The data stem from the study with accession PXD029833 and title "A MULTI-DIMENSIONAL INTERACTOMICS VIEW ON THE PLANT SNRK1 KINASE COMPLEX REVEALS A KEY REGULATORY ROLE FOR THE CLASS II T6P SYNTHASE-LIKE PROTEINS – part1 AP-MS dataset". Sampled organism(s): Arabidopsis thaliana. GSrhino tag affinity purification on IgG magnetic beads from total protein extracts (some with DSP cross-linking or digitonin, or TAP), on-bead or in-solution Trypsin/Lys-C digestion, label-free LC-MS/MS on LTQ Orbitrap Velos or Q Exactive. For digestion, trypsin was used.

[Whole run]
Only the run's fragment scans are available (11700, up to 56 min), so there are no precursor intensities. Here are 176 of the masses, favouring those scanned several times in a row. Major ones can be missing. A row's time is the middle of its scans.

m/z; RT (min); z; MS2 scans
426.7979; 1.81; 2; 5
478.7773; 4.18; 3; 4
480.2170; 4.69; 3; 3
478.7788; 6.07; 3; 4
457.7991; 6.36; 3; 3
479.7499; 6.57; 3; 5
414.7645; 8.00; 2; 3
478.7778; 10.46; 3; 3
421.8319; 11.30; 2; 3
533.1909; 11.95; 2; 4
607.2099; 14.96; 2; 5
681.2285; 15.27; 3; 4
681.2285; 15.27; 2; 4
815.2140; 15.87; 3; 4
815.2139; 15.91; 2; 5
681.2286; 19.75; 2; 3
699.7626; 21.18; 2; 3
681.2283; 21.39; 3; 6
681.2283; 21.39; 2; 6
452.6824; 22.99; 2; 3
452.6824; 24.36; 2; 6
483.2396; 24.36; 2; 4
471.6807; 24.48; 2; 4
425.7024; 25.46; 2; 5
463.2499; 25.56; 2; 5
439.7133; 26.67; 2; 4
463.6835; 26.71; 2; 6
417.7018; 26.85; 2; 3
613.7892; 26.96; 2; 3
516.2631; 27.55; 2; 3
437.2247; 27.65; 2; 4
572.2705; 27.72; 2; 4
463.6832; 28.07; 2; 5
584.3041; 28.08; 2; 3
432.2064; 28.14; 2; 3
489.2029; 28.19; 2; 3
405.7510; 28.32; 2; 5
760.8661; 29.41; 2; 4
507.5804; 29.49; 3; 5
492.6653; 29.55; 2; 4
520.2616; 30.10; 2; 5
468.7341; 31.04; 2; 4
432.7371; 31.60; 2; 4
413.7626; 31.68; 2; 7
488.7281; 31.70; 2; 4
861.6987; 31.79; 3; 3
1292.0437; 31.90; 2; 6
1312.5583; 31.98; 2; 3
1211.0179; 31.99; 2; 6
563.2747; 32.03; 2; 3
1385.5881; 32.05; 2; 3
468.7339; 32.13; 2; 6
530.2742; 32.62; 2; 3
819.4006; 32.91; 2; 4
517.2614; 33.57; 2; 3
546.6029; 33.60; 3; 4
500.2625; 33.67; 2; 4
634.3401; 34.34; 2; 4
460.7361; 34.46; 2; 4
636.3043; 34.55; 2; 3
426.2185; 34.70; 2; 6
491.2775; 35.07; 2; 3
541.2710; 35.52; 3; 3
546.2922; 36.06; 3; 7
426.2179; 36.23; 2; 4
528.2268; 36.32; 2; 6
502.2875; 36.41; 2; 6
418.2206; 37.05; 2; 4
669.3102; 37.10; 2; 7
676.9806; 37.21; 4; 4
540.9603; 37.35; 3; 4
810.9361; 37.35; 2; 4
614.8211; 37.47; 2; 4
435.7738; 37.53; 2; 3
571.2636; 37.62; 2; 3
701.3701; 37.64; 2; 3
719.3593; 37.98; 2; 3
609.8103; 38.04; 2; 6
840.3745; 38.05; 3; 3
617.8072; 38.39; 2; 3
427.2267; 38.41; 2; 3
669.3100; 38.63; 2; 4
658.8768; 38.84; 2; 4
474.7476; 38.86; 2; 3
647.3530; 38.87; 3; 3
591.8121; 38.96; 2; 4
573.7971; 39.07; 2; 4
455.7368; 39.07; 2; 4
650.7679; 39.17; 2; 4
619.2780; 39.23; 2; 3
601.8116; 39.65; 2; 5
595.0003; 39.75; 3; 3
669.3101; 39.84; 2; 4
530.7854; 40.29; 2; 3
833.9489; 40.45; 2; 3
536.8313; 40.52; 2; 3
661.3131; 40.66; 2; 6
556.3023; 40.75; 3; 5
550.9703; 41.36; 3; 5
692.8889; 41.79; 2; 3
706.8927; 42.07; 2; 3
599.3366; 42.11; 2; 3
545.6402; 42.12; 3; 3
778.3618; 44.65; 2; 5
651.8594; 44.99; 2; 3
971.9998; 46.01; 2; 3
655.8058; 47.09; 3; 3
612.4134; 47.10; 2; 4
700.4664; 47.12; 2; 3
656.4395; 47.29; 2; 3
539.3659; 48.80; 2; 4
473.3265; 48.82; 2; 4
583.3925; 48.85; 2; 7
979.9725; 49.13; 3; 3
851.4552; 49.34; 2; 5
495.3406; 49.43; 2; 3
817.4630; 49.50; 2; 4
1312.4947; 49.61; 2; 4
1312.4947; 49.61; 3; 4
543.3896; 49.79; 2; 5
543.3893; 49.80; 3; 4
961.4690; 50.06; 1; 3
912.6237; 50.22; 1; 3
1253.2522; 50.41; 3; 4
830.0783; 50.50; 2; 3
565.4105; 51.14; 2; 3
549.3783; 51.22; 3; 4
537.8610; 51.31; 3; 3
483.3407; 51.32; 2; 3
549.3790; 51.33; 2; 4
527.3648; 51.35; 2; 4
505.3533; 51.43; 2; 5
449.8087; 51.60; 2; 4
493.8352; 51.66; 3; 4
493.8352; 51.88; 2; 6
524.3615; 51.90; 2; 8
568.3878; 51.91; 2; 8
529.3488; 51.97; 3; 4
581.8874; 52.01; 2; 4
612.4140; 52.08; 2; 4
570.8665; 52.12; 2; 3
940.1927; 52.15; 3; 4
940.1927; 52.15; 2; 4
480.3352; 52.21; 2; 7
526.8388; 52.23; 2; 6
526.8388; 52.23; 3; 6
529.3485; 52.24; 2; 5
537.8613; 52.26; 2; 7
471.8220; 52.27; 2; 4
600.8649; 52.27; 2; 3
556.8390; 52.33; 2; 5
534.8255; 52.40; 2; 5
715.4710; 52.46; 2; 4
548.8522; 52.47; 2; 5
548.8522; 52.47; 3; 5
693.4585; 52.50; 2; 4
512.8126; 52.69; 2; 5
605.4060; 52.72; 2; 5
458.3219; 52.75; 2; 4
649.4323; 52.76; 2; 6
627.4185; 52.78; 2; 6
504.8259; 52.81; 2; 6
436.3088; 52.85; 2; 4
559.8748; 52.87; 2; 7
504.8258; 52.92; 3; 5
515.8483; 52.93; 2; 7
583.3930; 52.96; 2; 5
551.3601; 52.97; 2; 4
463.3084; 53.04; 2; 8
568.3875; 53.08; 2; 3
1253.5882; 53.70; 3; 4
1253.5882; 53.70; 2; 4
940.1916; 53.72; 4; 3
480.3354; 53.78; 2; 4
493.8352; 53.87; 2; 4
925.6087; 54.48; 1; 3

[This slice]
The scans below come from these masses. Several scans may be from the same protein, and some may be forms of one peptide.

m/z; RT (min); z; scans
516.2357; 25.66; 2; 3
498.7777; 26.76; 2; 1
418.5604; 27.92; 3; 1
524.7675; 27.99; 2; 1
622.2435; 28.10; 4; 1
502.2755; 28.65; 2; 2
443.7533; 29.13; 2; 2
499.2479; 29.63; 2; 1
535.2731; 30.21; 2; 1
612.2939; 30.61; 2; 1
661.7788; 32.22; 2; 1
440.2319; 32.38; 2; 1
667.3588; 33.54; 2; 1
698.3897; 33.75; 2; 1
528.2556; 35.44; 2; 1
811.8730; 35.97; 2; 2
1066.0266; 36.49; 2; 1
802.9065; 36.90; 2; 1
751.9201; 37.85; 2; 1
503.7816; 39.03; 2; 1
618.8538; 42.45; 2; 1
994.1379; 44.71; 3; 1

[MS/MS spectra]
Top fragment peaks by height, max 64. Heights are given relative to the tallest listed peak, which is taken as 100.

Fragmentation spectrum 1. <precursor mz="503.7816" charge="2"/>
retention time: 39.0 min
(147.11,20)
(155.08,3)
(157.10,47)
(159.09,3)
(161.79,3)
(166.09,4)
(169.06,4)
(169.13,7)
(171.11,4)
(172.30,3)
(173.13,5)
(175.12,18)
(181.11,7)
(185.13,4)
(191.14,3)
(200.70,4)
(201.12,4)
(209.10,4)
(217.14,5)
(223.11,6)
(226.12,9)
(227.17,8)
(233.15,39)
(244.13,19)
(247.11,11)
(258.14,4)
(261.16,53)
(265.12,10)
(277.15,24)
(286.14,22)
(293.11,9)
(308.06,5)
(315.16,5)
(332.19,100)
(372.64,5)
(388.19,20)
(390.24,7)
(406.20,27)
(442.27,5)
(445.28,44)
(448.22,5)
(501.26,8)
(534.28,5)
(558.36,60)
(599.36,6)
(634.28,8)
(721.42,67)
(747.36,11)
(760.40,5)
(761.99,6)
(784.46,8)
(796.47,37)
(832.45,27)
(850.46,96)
Annotation: y1 +K = 147.11, y2 +N = 261.16, y3 +A = 332.19, y4 +I = 445.28, y5 +L = 558.36, y6 +Y = 721.42, y7 +E = 850.46, b2 +GV = 157.10, b3 +E = 286.14, y2-NH3 = 244.13, y3-NH3 = 315.16, y7-H2O = 832.45, a3 = 258.14, int IA = 185.13, int LI = 227.17, int EY-CO = 265.12, int YL = 277.15, int EY = 293.11, int EYL-H2O = 388.19, int YLI = 390.24, int EYL = 406.20
ID: GVEYLIANK
Match probability: 99%

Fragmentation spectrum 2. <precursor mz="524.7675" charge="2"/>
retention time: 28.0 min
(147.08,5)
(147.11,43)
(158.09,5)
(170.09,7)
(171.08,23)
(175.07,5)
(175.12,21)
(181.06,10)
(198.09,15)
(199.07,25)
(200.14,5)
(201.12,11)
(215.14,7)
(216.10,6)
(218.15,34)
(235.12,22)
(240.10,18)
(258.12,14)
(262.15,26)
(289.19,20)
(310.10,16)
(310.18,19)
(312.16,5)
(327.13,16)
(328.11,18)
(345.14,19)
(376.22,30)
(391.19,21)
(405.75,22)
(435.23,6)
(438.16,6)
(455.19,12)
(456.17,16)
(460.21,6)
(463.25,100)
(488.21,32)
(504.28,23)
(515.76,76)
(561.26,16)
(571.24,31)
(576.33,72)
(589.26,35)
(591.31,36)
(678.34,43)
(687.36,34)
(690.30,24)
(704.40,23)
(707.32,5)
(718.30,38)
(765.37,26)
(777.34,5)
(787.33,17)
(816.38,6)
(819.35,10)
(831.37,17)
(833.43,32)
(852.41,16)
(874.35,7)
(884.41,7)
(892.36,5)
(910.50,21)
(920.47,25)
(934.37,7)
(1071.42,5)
Annotation: y1 +K = 147.11, y2 +A = 218.15, y3 +A = 289.19, y4 +S = 376.22, y5 +S = 463.25, y6 +L = 576.33, y7 +Q = 704.40, y8 +E = 833.43, y9 +S = 920.47, b2 +QS = 216.10, b3 +E = 345.14, y2-H2O = 200.14, y2-NH3 = 201.12, y7-NH3 = 687.36, b2-H2O = 198.09, b2-NH3 = 199.07, b3-H2O = 327.13, b3-NH3 = 328.11, b4-H2O = 455.19, b4-NH3 = 456.17, b9-H2O = 884.41, precursor-H2O²⁺ = 515.76, int SS-CO = 147.08, int SS = 175.07
ID: QSEQLSSAAK
Match probability: 99%

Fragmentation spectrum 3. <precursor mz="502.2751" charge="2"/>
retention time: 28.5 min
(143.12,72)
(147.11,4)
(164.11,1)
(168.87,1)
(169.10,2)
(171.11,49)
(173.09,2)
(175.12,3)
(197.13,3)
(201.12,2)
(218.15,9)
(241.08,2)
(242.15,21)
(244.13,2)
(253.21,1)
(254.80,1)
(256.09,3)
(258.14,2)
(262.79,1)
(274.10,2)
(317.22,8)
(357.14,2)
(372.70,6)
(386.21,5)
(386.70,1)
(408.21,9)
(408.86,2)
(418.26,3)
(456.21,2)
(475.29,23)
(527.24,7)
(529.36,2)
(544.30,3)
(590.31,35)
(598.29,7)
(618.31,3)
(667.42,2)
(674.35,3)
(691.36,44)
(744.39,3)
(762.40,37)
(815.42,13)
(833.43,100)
Annotation: y1 +K = 147.11, y2 +A = 218.15, y3 +V = 317.22, y4 +T = 418.26, y5 +G = 475.29, y6 +N[Deamidated] = 590.31, y7 +T = 691.36, y8 +A = 762.40, y9 +A = 833.43, b2 +AV = 171.11, b3 +A = 242.15, y2-NH3 = 201.12, y8-H2O = 744.39, y8-H2O²⁺ = 372.70, y9-H2O = 815.42, y9-H2O²⁺ = 408.21, a2 = 143.12, int AT = 173.09, int AAT = 244.13, int TN[Deamidated]G-H2O = 256.09, int GTV = 258.14, int TN[Deamidated]G = 274.10
ID: AVAATN[Deamidated]GTVAK
Match probability: 99%

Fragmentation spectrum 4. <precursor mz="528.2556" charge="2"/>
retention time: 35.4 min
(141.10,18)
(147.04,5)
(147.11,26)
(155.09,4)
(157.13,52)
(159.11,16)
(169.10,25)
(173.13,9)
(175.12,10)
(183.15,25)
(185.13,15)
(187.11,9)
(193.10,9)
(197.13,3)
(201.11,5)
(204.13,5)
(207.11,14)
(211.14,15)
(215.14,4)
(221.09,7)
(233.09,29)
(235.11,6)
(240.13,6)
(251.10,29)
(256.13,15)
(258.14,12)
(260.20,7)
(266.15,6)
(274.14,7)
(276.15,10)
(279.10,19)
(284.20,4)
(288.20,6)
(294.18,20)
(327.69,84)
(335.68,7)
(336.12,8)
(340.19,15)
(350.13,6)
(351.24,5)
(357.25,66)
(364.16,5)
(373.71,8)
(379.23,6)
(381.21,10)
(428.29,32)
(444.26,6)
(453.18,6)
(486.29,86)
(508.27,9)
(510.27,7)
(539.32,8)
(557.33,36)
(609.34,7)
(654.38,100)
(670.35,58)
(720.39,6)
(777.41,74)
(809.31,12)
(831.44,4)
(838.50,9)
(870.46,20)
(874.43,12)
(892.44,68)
Annotation: y1 +K = 147.11, y2 +I = 260.20, y3 +P = 357.25, y4 +A = 428.29, y5 +E = 557.33, y6 +Y = 720.39, y7 +G = 777.41, y8 +D = 892.44, b2 +YD = 279.10, b3 +G = 336.12, y5-H2O = 539.32, y8-H2O = 874.43, a2 = 251.10, int GYE = 350.13
ID: YDGYEAPIK
Match probability: 99%
Probable co-eluting peptide: SVSIPETPAR (2+), giving y1 = 175.12, b2 = 187.11, b3 = 274.14, y4 = 444.26, y6 = 670.35, y8 = 870.46

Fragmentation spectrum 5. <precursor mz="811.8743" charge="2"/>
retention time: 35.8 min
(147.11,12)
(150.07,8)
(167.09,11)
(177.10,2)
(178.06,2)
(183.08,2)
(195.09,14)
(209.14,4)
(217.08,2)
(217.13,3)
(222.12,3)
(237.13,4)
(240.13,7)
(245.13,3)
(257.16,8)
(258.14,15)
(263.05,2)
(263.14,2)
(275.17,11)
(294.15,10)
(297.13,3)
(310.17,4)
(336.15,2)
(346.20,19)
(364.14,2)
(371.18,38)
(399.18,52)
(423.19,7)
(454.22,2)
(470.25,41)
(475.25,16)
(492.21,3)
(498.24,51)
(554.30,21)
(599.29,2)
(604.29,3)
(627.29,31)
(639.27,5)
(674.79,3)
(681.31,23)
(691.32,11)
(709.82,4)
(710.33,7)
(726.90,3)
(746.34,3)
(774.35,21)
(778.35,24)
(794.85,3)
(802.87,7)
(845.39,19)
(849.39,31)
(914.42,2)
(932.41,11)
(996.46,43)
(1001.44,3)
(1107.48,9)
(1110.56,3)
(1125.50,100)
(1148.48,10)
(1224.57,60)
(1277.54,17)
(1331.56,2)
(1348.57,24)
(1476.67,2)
Annotation: y1 +K = 147.11, y2 +Q = 275.17, y3 +A = 346.20, y4 +E = 475.25, y5 +E = 604.29, y6 +S = 691.32, y7 +S = 778.35, y8 +A = 849.39, y9 +F = 996.46, y10 +E = 1125.50, y11 +V = 1224.57, y12²⁺ +H = 681.31, y13²⁺ +G = 709.82, b4 = 399.18, b5 +V = 498.24, b6 +E = 627.29, b7 +F = 774.35, b8 +A = 845.39, b8²⁺ = 423.19, b9 +S = 932.41, b11 +SE = 1148.48, b12 +E = 1277.54, b12²⁺ = 639.27, b13 +A = 1348.57, b13²⁺ = 674.79, y2-H2O = 257.16, y2-NH3 = 258.14, y10-H2O = 1107.48, b9-H2O = 914.42, b10-H2O = 1001.44, a2 = 177.10, a4 = 371.18, a5 = 470.25, a6 = 599.29, precursor-H2O²⁺ = 802.87, int GH-CO = 167.09, int GH = 195.09, int HV-CO = 209.14, int SE = 217.08, int HV = 237.13, int GHV = 294.15, y13²⁺ 13C = 710.33
ID: GFGHVEFASSEEAQK
Match probability: 99%

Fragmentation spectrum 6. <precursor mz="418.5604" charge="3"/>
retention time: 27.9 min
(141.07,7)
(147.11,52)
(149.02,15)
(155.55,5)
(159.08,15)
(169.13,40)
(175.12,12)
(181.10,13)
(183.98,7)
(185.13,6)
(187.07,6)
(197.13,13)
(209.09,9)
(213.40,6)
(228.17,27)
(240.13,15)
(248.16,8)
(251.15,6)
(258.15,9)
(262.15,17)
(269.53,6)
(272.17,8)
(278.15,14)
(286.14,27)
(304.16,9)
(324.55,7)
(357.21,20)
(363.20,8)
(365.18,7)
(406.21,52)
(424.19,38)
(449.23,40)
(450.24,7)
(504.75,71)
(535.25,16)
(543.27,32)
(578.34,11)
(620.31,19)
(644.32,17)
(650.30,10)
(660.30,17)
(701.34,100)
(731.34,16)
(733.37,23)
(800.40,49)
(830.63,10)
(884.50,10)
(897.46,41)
Annotation: y1 +K = 147.11, y2 +M = 278.15, y4 +GA = 406.21, y5 +H = 543.27, y6 +T = 644.32, y7 +G = 701.34, y8 +V = 800.40, y9 +P = 897.46, y9²⁺ = 449.23, b2 +VK = 228.17, b3 +E = 357.21, y10-H2O²⁺ = 504.75, int GT-H2O = 141.07, int GT = 159.08, int PV-CO = 169.13, int PV = 197.13, int KE-H2O = 240.13, int KE = 258.15
ID: VKEPVGTHGAMK
Match probability: 99%

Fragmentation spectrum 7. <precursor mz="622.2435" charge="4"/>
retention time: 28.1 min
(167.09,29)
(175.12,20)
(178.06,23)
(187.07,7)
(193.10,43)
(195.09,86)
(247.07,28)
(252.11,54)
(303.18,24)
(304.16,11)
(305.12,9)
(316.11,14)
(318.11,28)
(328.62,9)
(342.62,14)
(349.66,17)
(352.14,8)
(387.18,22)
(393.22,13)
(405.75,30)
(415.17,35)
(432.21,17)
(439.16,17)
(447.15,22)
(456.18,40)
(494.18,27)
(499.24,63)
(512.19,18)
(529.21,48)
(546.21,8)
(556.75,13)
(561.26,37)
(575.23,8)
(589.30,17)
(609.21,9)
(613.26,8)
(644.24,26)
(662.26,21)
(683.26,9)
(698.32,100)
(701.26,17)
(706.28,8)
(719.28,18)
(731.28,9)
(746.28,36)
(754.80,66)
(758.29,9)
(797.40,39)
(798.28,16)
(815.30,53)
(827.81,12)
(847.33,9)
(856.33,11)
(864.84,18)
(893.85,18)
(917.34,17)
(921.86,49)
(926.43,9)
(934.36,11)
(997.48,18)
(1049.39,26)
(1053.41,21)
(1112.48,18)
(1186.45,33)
Annotation: y4 = 456.18, y7 +NNY = 847.33, y8 +S = 934.36, y9 +D = 1049.39, y10 +H = 1186.45, y11²⁺ +H = 662.26, y13²⁺ +AN = 754.80, y15²⁺ +GY = 864.84, y17²⁺ +GG = 921.86, b2 +GH = 195.09, b3 +G = 252.11, b4 +Y = 415.17, b5 +N = 529.21, b6 +N[Deamidated] = 644.24, b7 +G = 701.26, b8 +G = 758.29, b9 +G = 815.30, b14²⁺ = 719.28, y4-NH3 = 439.16, y8-NH3 = 917.34, y13-NH3²⁺ = 746.28, y14-NH3²⁺ = 827.81, b5-NH3 = 512.19, b7-NH3²⁺ = 342.62, b9-NH3 = 798.28, a2 = 167.09, a4 = 387.18, int GE = 187.07
ID: GHGYNN[Deamidated]GGGYANHHDSNNYHGEN
Match probability: 98%

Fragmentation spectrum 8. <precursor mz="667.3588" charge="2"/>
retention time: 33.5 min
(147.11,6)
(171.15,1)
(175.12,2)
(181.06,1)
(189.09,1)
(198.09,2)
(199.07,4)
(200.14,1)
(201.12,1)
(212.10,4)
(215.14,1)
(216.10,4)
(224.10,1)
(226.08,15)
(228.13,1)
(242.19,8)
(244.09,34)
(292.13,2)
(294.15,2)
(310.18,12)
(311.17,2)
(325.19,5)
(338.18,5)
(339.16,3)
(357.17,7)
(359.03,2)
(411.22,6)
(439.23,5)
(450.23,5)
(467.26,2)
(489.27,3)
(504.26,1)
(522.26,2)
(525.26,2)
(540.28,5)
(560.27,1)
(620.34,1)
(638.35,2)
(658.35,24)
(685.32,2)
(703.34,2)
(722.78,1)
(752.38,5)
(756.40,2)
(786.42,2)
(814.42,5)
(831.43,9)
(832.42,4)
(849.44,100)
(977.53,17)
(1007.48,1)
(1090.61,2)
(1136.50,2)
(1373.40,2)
Annotation: y1 +K = 147.11, y2 +Y = 310.18, y3 +T = 411.22, y4 +N = 525.26, y5 +L = 638.35, y7 +PN = 849.44, y8 +K = 977.53, y8²⁺ = 489.27, b2 +EN = 244.09, b3 +L = 357.17, y5-H2O = 620.34, y7-H2O = 831.43, y7-NH3 = 832.42, b2-H2O = 226.08, b3-H2O = 339.16, b4-H2O = 467.26, b9-NH3²⁺ = 504.26, a2 = 216.10, precursor-H2O²⁺ = 658.35, int NL-CO = 200.14, int PN = 212.10, int NL = 228.13, int LK = 242.19, int PNL = 325.19, int PNLN = 439.23, int PNLNT = 540.28, int PNLNTY = 703.34
ID: ENLKPNLNTYK
Match probability: 99%

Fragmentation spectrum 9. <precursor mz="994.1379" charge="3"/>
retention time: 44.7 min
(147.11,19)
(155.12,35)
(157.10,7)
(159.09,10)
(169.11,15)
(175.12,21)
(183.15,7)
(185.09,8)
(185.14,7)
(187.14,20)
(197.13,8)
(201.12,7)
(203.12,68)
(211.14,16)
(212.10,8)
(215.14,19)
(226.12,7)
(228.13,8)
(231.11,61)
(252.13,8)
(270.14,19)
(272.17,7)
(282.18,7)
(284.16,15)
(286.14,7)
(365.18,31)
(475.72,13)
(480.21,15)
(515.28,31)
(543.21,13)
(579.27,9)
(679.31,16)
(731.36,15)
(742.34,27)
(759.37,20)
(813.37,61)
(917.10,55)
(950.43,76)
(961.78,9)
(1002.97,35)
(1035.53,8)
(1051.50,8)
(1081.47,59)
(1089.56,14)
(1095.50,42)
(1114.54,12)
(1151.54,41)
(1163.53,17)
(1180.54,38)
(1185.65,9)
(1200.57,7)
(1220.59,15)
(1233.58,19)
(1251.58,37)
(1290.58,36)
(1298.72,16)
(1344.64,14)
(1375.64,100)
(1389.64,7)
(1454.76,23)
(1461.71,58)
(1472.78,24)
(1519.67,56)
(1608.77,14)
Annotation: y1 +K = 147.11, y3 +SM = 365.18, y4 +D = 480.21, y5 +V = 579.27, y6 +Y = 742.34, y7 +A = 813.37, y8 +H = 950.43, y8²⁺ = 475.72, y9 +M = 1081.47, y10 +V = 1180.54, y11 +A = 1251.58, y13 +PL = 1461.71, y13²⁺ = 731.36, y14 +F = 1608.77, y20²⁺ = 1151.54, y22²⁺ +DY = 1290.58, y24²⁺ +IG = 1375.64, b2 +VM = 231.11, b6 = 679.31, b13 = 1519.67, a2 = 203.12, int PL-CO = 183.15, int PL = 211.14, int PLA = 282.18, int IGD = 286.14
ID: VMIGDYLGQHEEFPLAVMHAYVDSMK
Match probability: 99%

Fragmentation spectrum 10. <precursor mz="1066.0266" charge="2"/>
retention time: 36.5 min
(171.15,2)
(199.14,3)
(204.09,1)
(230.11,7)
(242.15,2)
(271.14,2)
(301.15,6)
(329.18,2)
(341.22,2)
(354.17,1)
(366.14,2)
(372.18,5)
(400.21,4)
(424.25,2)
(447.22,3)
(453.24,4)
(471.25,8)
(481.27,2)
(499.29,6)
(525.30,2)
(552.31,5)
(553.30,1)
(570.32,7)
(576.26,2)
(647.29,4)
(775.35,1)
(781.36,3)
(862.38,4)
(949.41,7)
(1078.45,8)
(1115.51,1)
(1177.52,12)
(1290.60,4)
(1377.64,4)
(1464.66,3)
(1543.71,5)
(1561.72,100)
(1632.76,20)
Annotation: y5 = 447.22, y6 +E = 576.26, y7 +A = 647.29, y8 +Q = 775.35, y9 +S = 862.38, y10 +S = 949.41, y11 +E = 1078.45, y12 +V = 1177.52, y13 +I = 1290.60, y14 +S = 1377.64, y15 +S = 1464.66, y16 +P = 1561.72, y16²⁺ = 781.36, y17 +A = 1632.76, b2 +VV = 199.14, b5 +TQA = 499.29, b6 +A = 570.32, y4-H2O = 372.18, y16-H2O = 1543.71, b5-H2O = 481.27, b6-H2O = 552.31, b6-NH3 = 553.30, a2 = 171.15, int TQ = 230.11, int QAA = 271.14, int TQA = 301.15, int VTQ = 329.18, int VTQA = 400.21
ID: VVTQAAPSSIVESSQAEGGGEK
Match probability: 99%

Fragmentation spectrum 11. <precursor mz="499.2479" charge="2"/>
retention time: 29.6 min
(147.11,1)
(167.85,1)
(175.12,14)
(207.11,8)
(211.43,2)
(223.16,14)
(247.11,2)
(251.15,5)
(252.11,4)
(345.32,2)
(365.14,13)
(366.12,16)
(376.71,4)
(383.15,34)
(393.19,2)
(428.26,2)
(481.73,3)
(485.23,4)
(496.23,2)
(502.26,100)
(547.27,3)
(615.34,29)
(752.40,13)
Annotation: y1 +R = 175.12, y4 +PTE = 502.26, y5 +I = 615.34, y6 +H = 752.40, y6²⁺ = 376.71, b3 +MNH = 383.15, b4 +I = 496.23, y4-NH3 = 485.23, b3-H2O = 365.14, b3-NH3 = 366.12, int HI = 251.15, int NH = 252.11
ID: MNHIPTER
Match probability: 98%

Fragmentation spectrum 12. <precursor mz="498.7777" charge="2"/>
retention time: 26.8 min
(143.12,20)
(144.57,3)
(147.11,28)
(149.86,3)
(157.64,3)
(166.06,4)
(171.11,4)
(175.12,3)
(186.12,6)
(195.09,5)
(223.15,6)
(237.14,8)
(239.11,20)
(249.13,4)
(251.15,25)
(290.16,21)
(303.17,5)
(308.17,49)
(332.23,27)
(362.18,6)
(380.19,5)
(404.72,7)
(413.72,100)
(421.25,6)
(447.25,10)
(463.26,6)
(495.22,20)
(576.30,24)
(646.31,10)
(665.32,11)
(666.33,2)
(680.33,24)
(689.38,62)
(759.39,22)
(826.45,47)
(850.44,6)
Annotation: y1 +K = 147.11, y3 +GK = 332.23, y4 +D = 447.25, y5 +E = 576.30, y6 +L = 689.38, y7 +H = 826.45, y7²⁺ = 413.72, y8²⁺ +V = 463.26, b2 +AV = 171.11, b3 +H = 308.17, b4 +L = 421.25, b6 +ED = 665.32, b8 +GK = 850.44, y7-H2O²⁺ = 404.72, b3-H2O = 290.16, a2 = 143.12, int GK = 186.12, int HL-CO = 223.15, int VH = 237.14, int HL = 251.15, int HLE-H2O = 362.18, int HLE = 380.19, int HLED = 495.22
ID: AVHLEDGKK
Match probability: 99%

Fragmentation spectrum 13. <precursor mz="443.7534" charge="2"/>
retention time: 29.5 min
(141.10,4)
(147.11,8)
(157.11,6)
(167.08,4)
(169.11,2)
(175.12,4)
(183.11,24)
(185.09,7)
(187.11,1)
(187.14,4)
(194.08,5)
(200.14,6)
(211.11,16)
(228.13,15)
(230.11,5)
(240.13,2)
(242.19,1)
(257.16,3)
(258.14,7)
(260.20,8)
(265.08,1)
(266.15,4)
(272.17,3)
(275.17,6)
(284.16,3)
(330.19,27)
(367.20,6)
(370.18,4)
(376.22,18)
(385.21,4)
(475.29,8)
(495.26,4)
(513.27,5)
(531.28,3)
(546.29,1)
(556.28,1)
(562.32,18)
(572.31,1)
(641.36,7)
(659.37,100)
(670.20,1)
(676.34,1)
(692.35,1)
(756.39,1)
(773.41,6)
Annotation: y1 +K = 147.11, y2 +Q = 275.17, y3 +T = 376.22, y4 +V = 475.29, y5 +S = 562.32, y6 +P = 659.37, y6²⁺ = 330.19, y7 +N = 773.41, b2 +LN = 228.13, y2-H2O = 257.16, y2-NH3 = 258.14, y6-H2O = 641.36, y7-NH3 = 756.39, b2-NH3 = 211.11, a2 = 200.14, int PS-H2O = 167.08, int PS = 185.09, int SV = 187.11, int TQ = 230.11, int PSV-H2O = 266.15, int PSV = 284.16, int PSVT = 385.21, int PSVTQ = 513.27
ID: LNPSVTQK
Match probability: 99%

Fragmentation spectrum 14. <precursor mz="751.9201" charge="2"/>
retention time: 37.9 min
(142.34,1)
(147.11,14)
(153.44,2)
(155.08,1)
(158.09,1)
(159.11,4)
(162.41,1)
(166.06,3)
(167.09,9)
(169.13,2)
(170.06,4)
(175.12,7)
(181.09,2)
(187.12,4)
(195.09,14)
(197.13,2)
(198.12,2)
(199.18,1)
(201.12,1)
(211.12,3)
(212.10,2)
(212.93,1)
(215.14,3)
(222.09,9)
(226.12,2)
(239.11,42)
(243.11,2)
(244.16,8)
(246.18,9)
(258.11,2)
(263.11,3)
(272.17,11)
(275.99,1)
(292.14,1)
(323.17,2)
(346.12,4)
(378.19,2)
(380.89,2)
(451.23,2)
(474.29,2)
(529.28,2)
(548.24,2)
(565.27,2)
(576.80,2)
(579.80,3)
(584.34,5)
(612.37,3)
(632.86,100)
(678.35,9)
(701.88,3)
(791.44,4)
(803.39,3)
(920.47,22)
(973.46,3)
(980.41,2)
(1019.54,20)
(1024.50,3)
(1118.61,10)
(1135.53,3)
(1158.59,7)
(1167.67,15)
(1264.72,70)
Annotation: y1 +K = 147.11, y2 +V = 246.18, y4 +EV = 474.29, y10 = 1167.67, y10²⁺ = 584.34, y11 +P = 1264.72, y11²⁺ = 632.86, b2 +TH = 239.11, b10 = 1158.59, b10²⁺ = 579.80, a2 = 211.12, int PQ-CO = 198.12, int PQ = 226.12, int QN = 243.11, int PPQ = 323.17, int PPQQ = 451.23, int PPQQN = 565.27, int PPQQNL = 678.35
ID: THPPQQNLIEVVK
Match probability: 99%

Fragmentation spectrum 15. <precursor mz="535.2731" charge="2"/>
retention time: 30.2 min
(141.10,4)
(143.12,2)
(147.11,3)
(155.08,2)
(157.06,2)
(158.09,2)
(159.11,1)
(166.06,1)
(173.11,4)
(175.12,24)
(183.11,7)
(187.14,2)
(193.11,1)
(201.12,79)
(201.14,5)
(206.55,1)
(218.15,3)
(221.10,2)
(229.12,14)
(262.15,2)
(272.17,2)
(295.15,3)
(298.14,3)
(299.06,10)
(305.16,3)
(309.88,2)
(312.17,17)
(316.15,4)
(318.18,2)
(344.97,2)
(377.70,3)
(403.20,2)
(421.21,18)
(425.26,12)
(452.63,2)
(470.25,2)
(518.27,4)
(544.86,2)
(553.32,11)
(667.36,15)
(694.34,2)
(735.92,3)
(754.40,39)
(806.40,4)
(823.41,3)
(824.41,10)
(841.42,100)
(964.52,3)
Annotation: y1 +R = 175.12, y2 +H = 312.17, y3 +L = 425.26, y4 +Q = 553.32, y5 +N = 667.36, y6 +S = 754.40, y6²⁺ = 377.70, y7 +S = 841.42, y7²⁺ = 421.21, b2 +DL = 229.12, b3 +S = 316.15, y1-NH3 = 158.09, y2-NH3 = 295.15, y7-H2O = 823.41, y7-NH3 = 824.41, b3-H2O = 298.14, a2 = 201.12
ID: DLSSNQLHR
Match probability: 99%

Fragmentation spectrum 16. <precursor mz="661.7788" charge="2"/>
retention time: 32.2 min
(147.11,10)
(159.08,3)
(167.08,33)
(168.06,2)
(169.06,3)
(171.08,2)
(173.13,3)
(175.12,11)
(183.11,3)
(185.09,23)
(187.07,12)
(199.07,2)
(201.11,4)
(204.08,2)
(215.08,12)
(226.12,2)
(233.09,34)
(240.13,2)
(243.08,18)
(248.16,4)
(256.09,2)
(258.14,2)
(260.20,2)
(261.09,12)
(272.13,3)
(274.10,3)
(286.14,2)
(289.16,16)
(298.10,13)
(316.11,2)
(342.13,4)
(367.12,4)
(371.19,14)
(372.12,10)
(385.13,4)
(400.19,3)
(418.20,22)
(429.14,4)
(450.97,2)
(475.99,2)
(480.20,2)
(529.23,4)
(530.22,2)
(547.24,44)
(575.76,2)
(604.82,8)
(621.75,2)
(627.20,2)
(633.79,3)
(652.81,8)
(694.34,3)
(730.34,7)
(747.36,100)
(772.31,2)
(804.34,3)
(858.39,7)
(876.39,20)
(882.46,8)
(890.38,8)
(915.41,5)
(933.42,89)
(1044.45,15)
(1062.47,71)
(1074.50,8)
Annotation: y1 +R = 175.12, y2 +N = 289.16, y3 +E = 418.20, y4 +E = 547.24, y6 +SL = 747.36, y7 +E = 876.39, y8 +G = 933.42, y9 +E = 1062.47, b2 +EM = 261.09, y2-NH3 = 272.13, y3-H2O = 400.19, y4-H2O = 529.23, y4-NH3 = 530.22, y6-NH3 = 730.34, y7-H2O = 858.39, y8-H2O = 915.41, y9-H2O = 1044.45, b2-H2O = 243.08, b3-H2O = 372.12, b4-H2O = 429.14, a2 = 233.09, int EG-H2O = 169.06, int EG = 187.07, int GES-H2O = 256.09, int GES = 274.10, int EGE-H2O = 298.10, int EGE = 316.11
ID: EMEGESLEENR
Match probability: 99%

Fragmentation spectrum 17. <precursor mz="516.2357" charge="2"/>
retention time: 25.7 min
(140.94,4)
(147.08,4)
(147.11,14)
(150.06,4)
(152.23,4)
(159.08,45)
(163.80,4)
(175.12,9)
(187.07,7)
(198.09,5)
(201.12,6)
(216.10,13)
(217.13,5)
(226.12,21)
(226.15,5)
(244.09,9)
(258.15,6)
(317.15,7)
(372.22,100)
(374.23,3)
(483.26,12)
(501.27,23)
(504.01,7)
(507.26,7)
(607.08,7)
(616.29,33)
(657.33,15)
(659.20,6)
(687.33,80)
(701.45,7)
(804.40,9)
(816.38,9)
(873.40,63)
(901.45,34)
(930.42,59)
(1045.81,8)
Annotation: y1 +K = 147.11, y3 +PQ = 372.22, y4 +E = 501.27, y5 +D = 616.29, y6 +A = 687.33, y7 +E = 816.38, y8 +G = 873.40, y9 +G = 930.42, b2 +TG = 159.08, b3 +G = 216.10, y2-NH3 = 258.15, y4-H2O = 483.26, b3-H2O = 198.09, int GE = 187.07, int PQ = 226.12, int GGE = 244.09
ID: TGGEADEPQK
Match probability: 99%

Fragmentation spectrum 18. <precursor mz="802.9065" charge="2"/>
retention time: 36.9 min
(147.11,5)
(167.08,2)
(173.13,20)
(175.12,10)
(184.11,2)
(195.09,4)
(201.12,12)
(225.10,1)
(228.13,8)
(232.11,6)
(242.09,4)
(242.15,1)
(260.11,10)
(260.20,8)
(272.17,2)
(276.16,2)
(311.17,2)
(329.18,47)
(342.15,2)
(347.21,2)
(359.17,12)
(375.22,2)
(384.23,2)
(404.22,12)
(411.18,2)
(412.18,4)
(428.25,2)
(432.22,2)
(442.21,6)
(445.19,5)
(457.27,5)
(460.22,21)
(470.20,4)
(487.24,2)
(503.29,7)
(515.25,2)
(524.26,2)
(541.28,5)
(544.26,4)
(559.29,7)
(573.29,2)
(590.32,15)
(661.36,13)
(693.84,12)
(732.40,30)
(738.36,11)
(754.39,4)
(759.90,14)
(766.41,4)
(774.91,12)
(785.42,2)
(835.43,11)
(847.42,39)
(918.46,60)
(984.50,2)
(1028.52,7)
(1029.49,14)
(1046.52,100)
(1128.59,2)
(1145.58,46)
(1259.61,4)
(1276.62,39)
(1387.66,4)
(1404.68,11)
Annotation: y1 +R = 175.12, y2 +T = 276.16, y3 +A = 347.21, y4 +G = 404.22, y5 +V = 503.29, y6 +S = 590.32, y7 +A = 661.36, y8 +A = 732.40, y9 +D = 847.42, y10 +A = 918.46, y11 +Q = 1046.52, y12 +V = 1145.58, y12²⁺ = 573.29, y13 +M = 1276.62, y14 +Q = 1404.68, b2 +TV = 201.12, b3 +Q = 329.18, b4 +M = 460.22, b5 +V = 559.29, y11-NH3 = 1029.49, y11-NH3²⁺ = 515.25, y13-NH3 = 1259.61, y14-NH3 = 1387.66, y14-H2O²⁺ = 693.84, b3-H2O = 311.17, b4-H2O = 442.21, b5-H2O = 541.28, a2 = 173.13, int VQ = 228.13, int QM-CO = 232.11, int QM = 260.11, int VQM = 359.17
ID: TVQMVQADAASVGATR
Match probability: 99%

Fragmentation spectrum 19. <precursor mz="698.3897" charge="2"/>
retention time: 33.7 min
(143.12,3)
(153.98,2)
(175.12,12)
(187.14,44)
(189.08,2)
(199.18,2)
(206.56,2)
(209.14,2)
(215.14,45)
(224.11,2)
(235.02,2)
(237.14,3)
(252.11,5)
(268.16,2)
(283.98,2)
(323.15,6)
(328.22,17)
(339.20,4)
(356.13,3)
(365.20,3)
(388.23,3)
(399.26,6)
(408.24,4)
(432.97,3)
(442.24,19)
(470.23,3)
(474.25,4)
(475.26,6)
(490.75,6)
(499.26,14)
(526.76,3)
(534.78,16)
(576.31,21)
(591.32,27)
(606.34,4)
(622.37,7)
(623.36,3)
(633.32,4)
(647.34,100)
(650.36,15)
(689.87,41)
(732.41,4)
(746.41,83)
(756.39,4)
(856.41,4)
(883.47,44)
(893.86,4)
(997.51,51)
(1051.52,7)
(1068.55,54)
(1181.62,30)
Annotation: y1 +R = 175.12, y3 +NV = 388.23, y4 +S = 475.26, y5 +T = 576.31, y6 +A = 647.34, y7 +V = 746.41, y8 +H = 883.47, y8²⁺ = 442.24, y9 +N = 997.51, y9²⁺ = 499.26, y10 +A = 1068.55, y10²⁺ = 534.78, y11²⁺ +L = 591.32, b2 +TL = 215.14, b3 +L = 328.22, b4 +A = 399.26, b6 +NH = 650.36, y7-NH3²⁺ = 365.20, y9-NH3²⁺ = 490.75, y10-NH3 = 1051.52, b7-NH3 = 732.41, a2 = 187.14, a6 = 622.37, precursor-NH3²⁺ = 689.87, int HV-CO = 209.14, int NH-CO = 224.11, int HV = 237.14, int NH = 252.11, int ANH = 323.15
ID: TLLANHVATSNVR
Match probability: 99%

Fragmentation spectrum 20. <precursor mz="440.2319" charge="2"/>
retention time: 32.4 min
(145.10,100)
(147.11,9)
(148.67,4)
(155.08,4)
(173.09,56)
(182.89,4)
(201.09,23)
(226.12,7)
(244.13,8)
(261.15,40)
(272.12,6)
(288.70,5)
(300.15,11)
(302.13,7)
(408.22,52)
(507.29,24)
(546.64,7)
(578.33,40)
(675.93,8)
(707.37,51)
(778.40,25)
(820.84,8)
Annotation: y1 +K = 147.11, y2 +N = 261.15, y3 +F = 408.22, y4 +V = 507.29, y5 +A = 578.33, y6 +E = 707.37, y7 +A = 778.40, b2 +TA = 173.09, b3 +E = 302.13, y2-NH3 = 244.13, b2-H2O = 155.08, a2 = 145.10, int AE = 201.09, int AEA = 272.12, int EAV = 300.15
ID: TAEAVFNK
Match probability: 99%

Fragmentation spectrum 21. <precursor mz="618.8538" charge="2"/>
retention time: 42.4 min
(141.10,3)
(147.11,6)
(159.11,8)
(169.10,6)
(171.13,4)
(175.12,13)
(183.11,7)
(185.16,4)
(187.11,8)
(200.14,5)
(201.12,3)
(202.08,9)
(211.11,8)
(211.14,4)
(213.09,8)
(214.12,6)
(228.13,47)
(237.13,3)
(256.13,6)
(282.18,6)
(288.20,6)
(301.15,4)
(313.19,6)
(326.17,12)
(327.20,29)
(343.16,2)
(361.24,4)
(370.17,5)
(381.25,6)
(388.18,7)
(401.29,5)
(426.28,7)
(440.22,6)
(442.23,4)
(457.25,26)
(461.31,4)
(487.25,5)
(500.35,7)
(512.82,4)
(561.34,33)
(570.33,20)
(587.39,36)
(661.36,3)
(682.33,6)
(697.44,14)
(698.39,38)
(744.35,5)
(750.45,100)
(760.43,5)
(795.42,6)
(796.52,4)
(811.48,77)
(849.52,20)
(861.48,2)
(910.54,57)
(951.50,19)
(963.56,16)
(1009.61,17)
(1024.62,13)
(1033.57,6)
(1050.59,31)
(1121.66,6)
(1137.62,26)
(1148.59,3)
Annotation: y1 +R = 175.12, y2 +L = 288.20, y3 +L = 401.29, y4 +V = 500.35, y5 +S = 587.39, y6 +Y = 750.45, y7 +V = 849.52, y8 +N = 963.56, y9 +S = 1050.59, y10 +S = 1137.62, b2 +VS = 187.11, b4 +SN = 388.18, b5 +V = 487.25, y9-NH3 = 1033.57, b2-H2O = 169.10, b3-H2O = 256.13, b4-H2O = 370.17, a2 = 159.11, int SNV = 301.15
ID: VSSNVYSVLLR
Match probability: 99%

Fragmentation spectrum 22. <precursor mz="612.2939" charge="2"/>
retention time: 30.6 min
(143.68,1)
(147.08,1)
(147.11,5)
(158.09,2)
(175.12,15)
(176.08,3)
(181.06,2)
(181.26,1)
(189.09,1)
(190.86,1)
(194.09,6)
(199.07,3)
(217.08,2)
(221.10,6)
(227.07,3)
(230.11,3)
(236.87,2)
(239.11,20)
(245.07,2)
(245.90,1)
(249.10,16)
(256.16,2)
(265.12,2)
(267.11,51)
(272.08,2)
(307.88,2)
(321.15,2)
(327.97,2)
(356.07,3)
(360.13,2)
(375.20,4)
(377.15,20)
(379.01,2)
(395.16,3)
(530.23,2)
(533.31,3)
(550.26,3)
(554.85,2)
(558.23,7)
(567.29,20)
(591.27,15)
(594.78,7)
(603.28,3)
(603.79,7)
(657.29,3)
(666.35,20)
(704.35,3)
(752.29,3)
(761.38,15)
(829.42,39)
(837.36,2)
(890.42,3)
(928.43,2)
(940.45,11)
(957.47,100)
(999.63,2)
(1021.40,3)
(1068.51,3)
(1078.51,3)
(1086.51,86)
Annotation: y1 +R = 175.12, y4 +TQY = 567.29, y5 +V = 666.35, y6 +Y = 829.42, y7 +Q = 957.47, y8 +E = 1086.51, b2 +HE = 267.11, b3 +Q = 395.16, b4 +Y = 558.23, b5 +V = 657.29, y1-NH3 = 158.09, y2-NH3 = 321.15, y4-NH3 = 550.26, y7-NH3 = 940.45, y8-H2O = 1068.51, b2-H2O = 249.10, b3-H2O = 377.15, a2 = 239.11, a4 = 530.23, precursor-H2O²⁺ = 603.28, int TQ = 230.11
ID: HEQYVTQYR
Match probability: 99%

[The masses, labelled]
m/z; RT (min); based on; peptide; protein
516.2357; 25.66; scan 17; TGGEADEPQK; a variant or close relative of BIG5
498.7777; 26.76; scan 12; AVHLEDGKK; BIG5
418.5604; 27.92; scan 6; VKEPVGTHGAMK; F7F22.4 (Q9SHN6)
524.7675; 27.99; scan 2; QSEQLSSAAK; NOT10
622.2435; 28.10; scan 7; GHGYNN[Deamidated]GGGYANHHDSNNYHGEN; RBP47B
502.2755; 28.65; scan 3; AVAATN[Deamidated]GTVAK; NUCL1
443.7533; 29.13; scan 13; LNPSVTQK; SEC23G
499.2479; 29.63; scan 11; MNHIPTER; BIG5
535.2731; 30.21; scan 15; DLSSNQLHR; KPNB1
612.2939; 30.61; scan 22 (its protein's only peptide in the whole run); HEQYVTQYR; hypothetical protein (A0A178UFH3) (rests on one peptide)
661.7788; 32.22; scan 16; EMEGESLEENR; At1g15480
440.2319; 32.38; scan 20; TAEAVFNK; At1g15480
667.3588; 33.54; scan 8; ENLKPNLNTYK; At1g15480
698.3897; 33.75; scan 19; TLLANHVATSNVR; At1g15480
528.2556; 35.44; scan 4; YDGYEAPIK; F7F22.4 (Q9SHN6)
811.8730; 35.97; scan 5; GFGHVEFASSEEAQK; NUCL1
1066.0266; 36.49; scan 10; VVTQAAPSSIVESSQAEGGGEK; BIG5
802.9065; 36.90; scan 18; TVQMVQADAASVGATR; FTSZ2-1
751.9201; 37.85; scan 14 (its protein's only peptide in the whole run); THPPQQNLIEVVK; SCC3 (rests on one peptide)
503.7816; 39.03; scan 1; GVEYLIANK; BIG5
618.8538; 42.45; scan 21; VSSNVYSVLLR; At1g15480
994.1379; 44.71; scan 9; VMIGDYLGQHEEFPLAVMHAYVDSMK; BIG5

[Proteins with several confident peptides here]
- Scans 1, 9, 10, 11, 12 and 17: 6 peptides of Brefeldin A-inhibited guanine nucleotide-exchange protein 5 (BIG5, F4IXW2) or of its close relatives.
- Scans 3 and 5: 2 peptides of Nucleolin 1 (NUCL1, Q9FVQ1). These scans cover residues 107-117 and 339-353 of its 557 residues.
- Scans 4 and 6: 2 peptides of F7F22.4 (Q9SHN6). These scans cover residues 580-588 and 768-779 of its 813 residues.
- Scans 8, 16, 19, 20 and 21: 5 peptides of Pentatricopeptide repeat-containing protein At1g15480, mitochondrial (At1g15480, Q9XI21). These scans cover residues 232-252, 290-300, 356-366 and 431-441 of its 594 residues.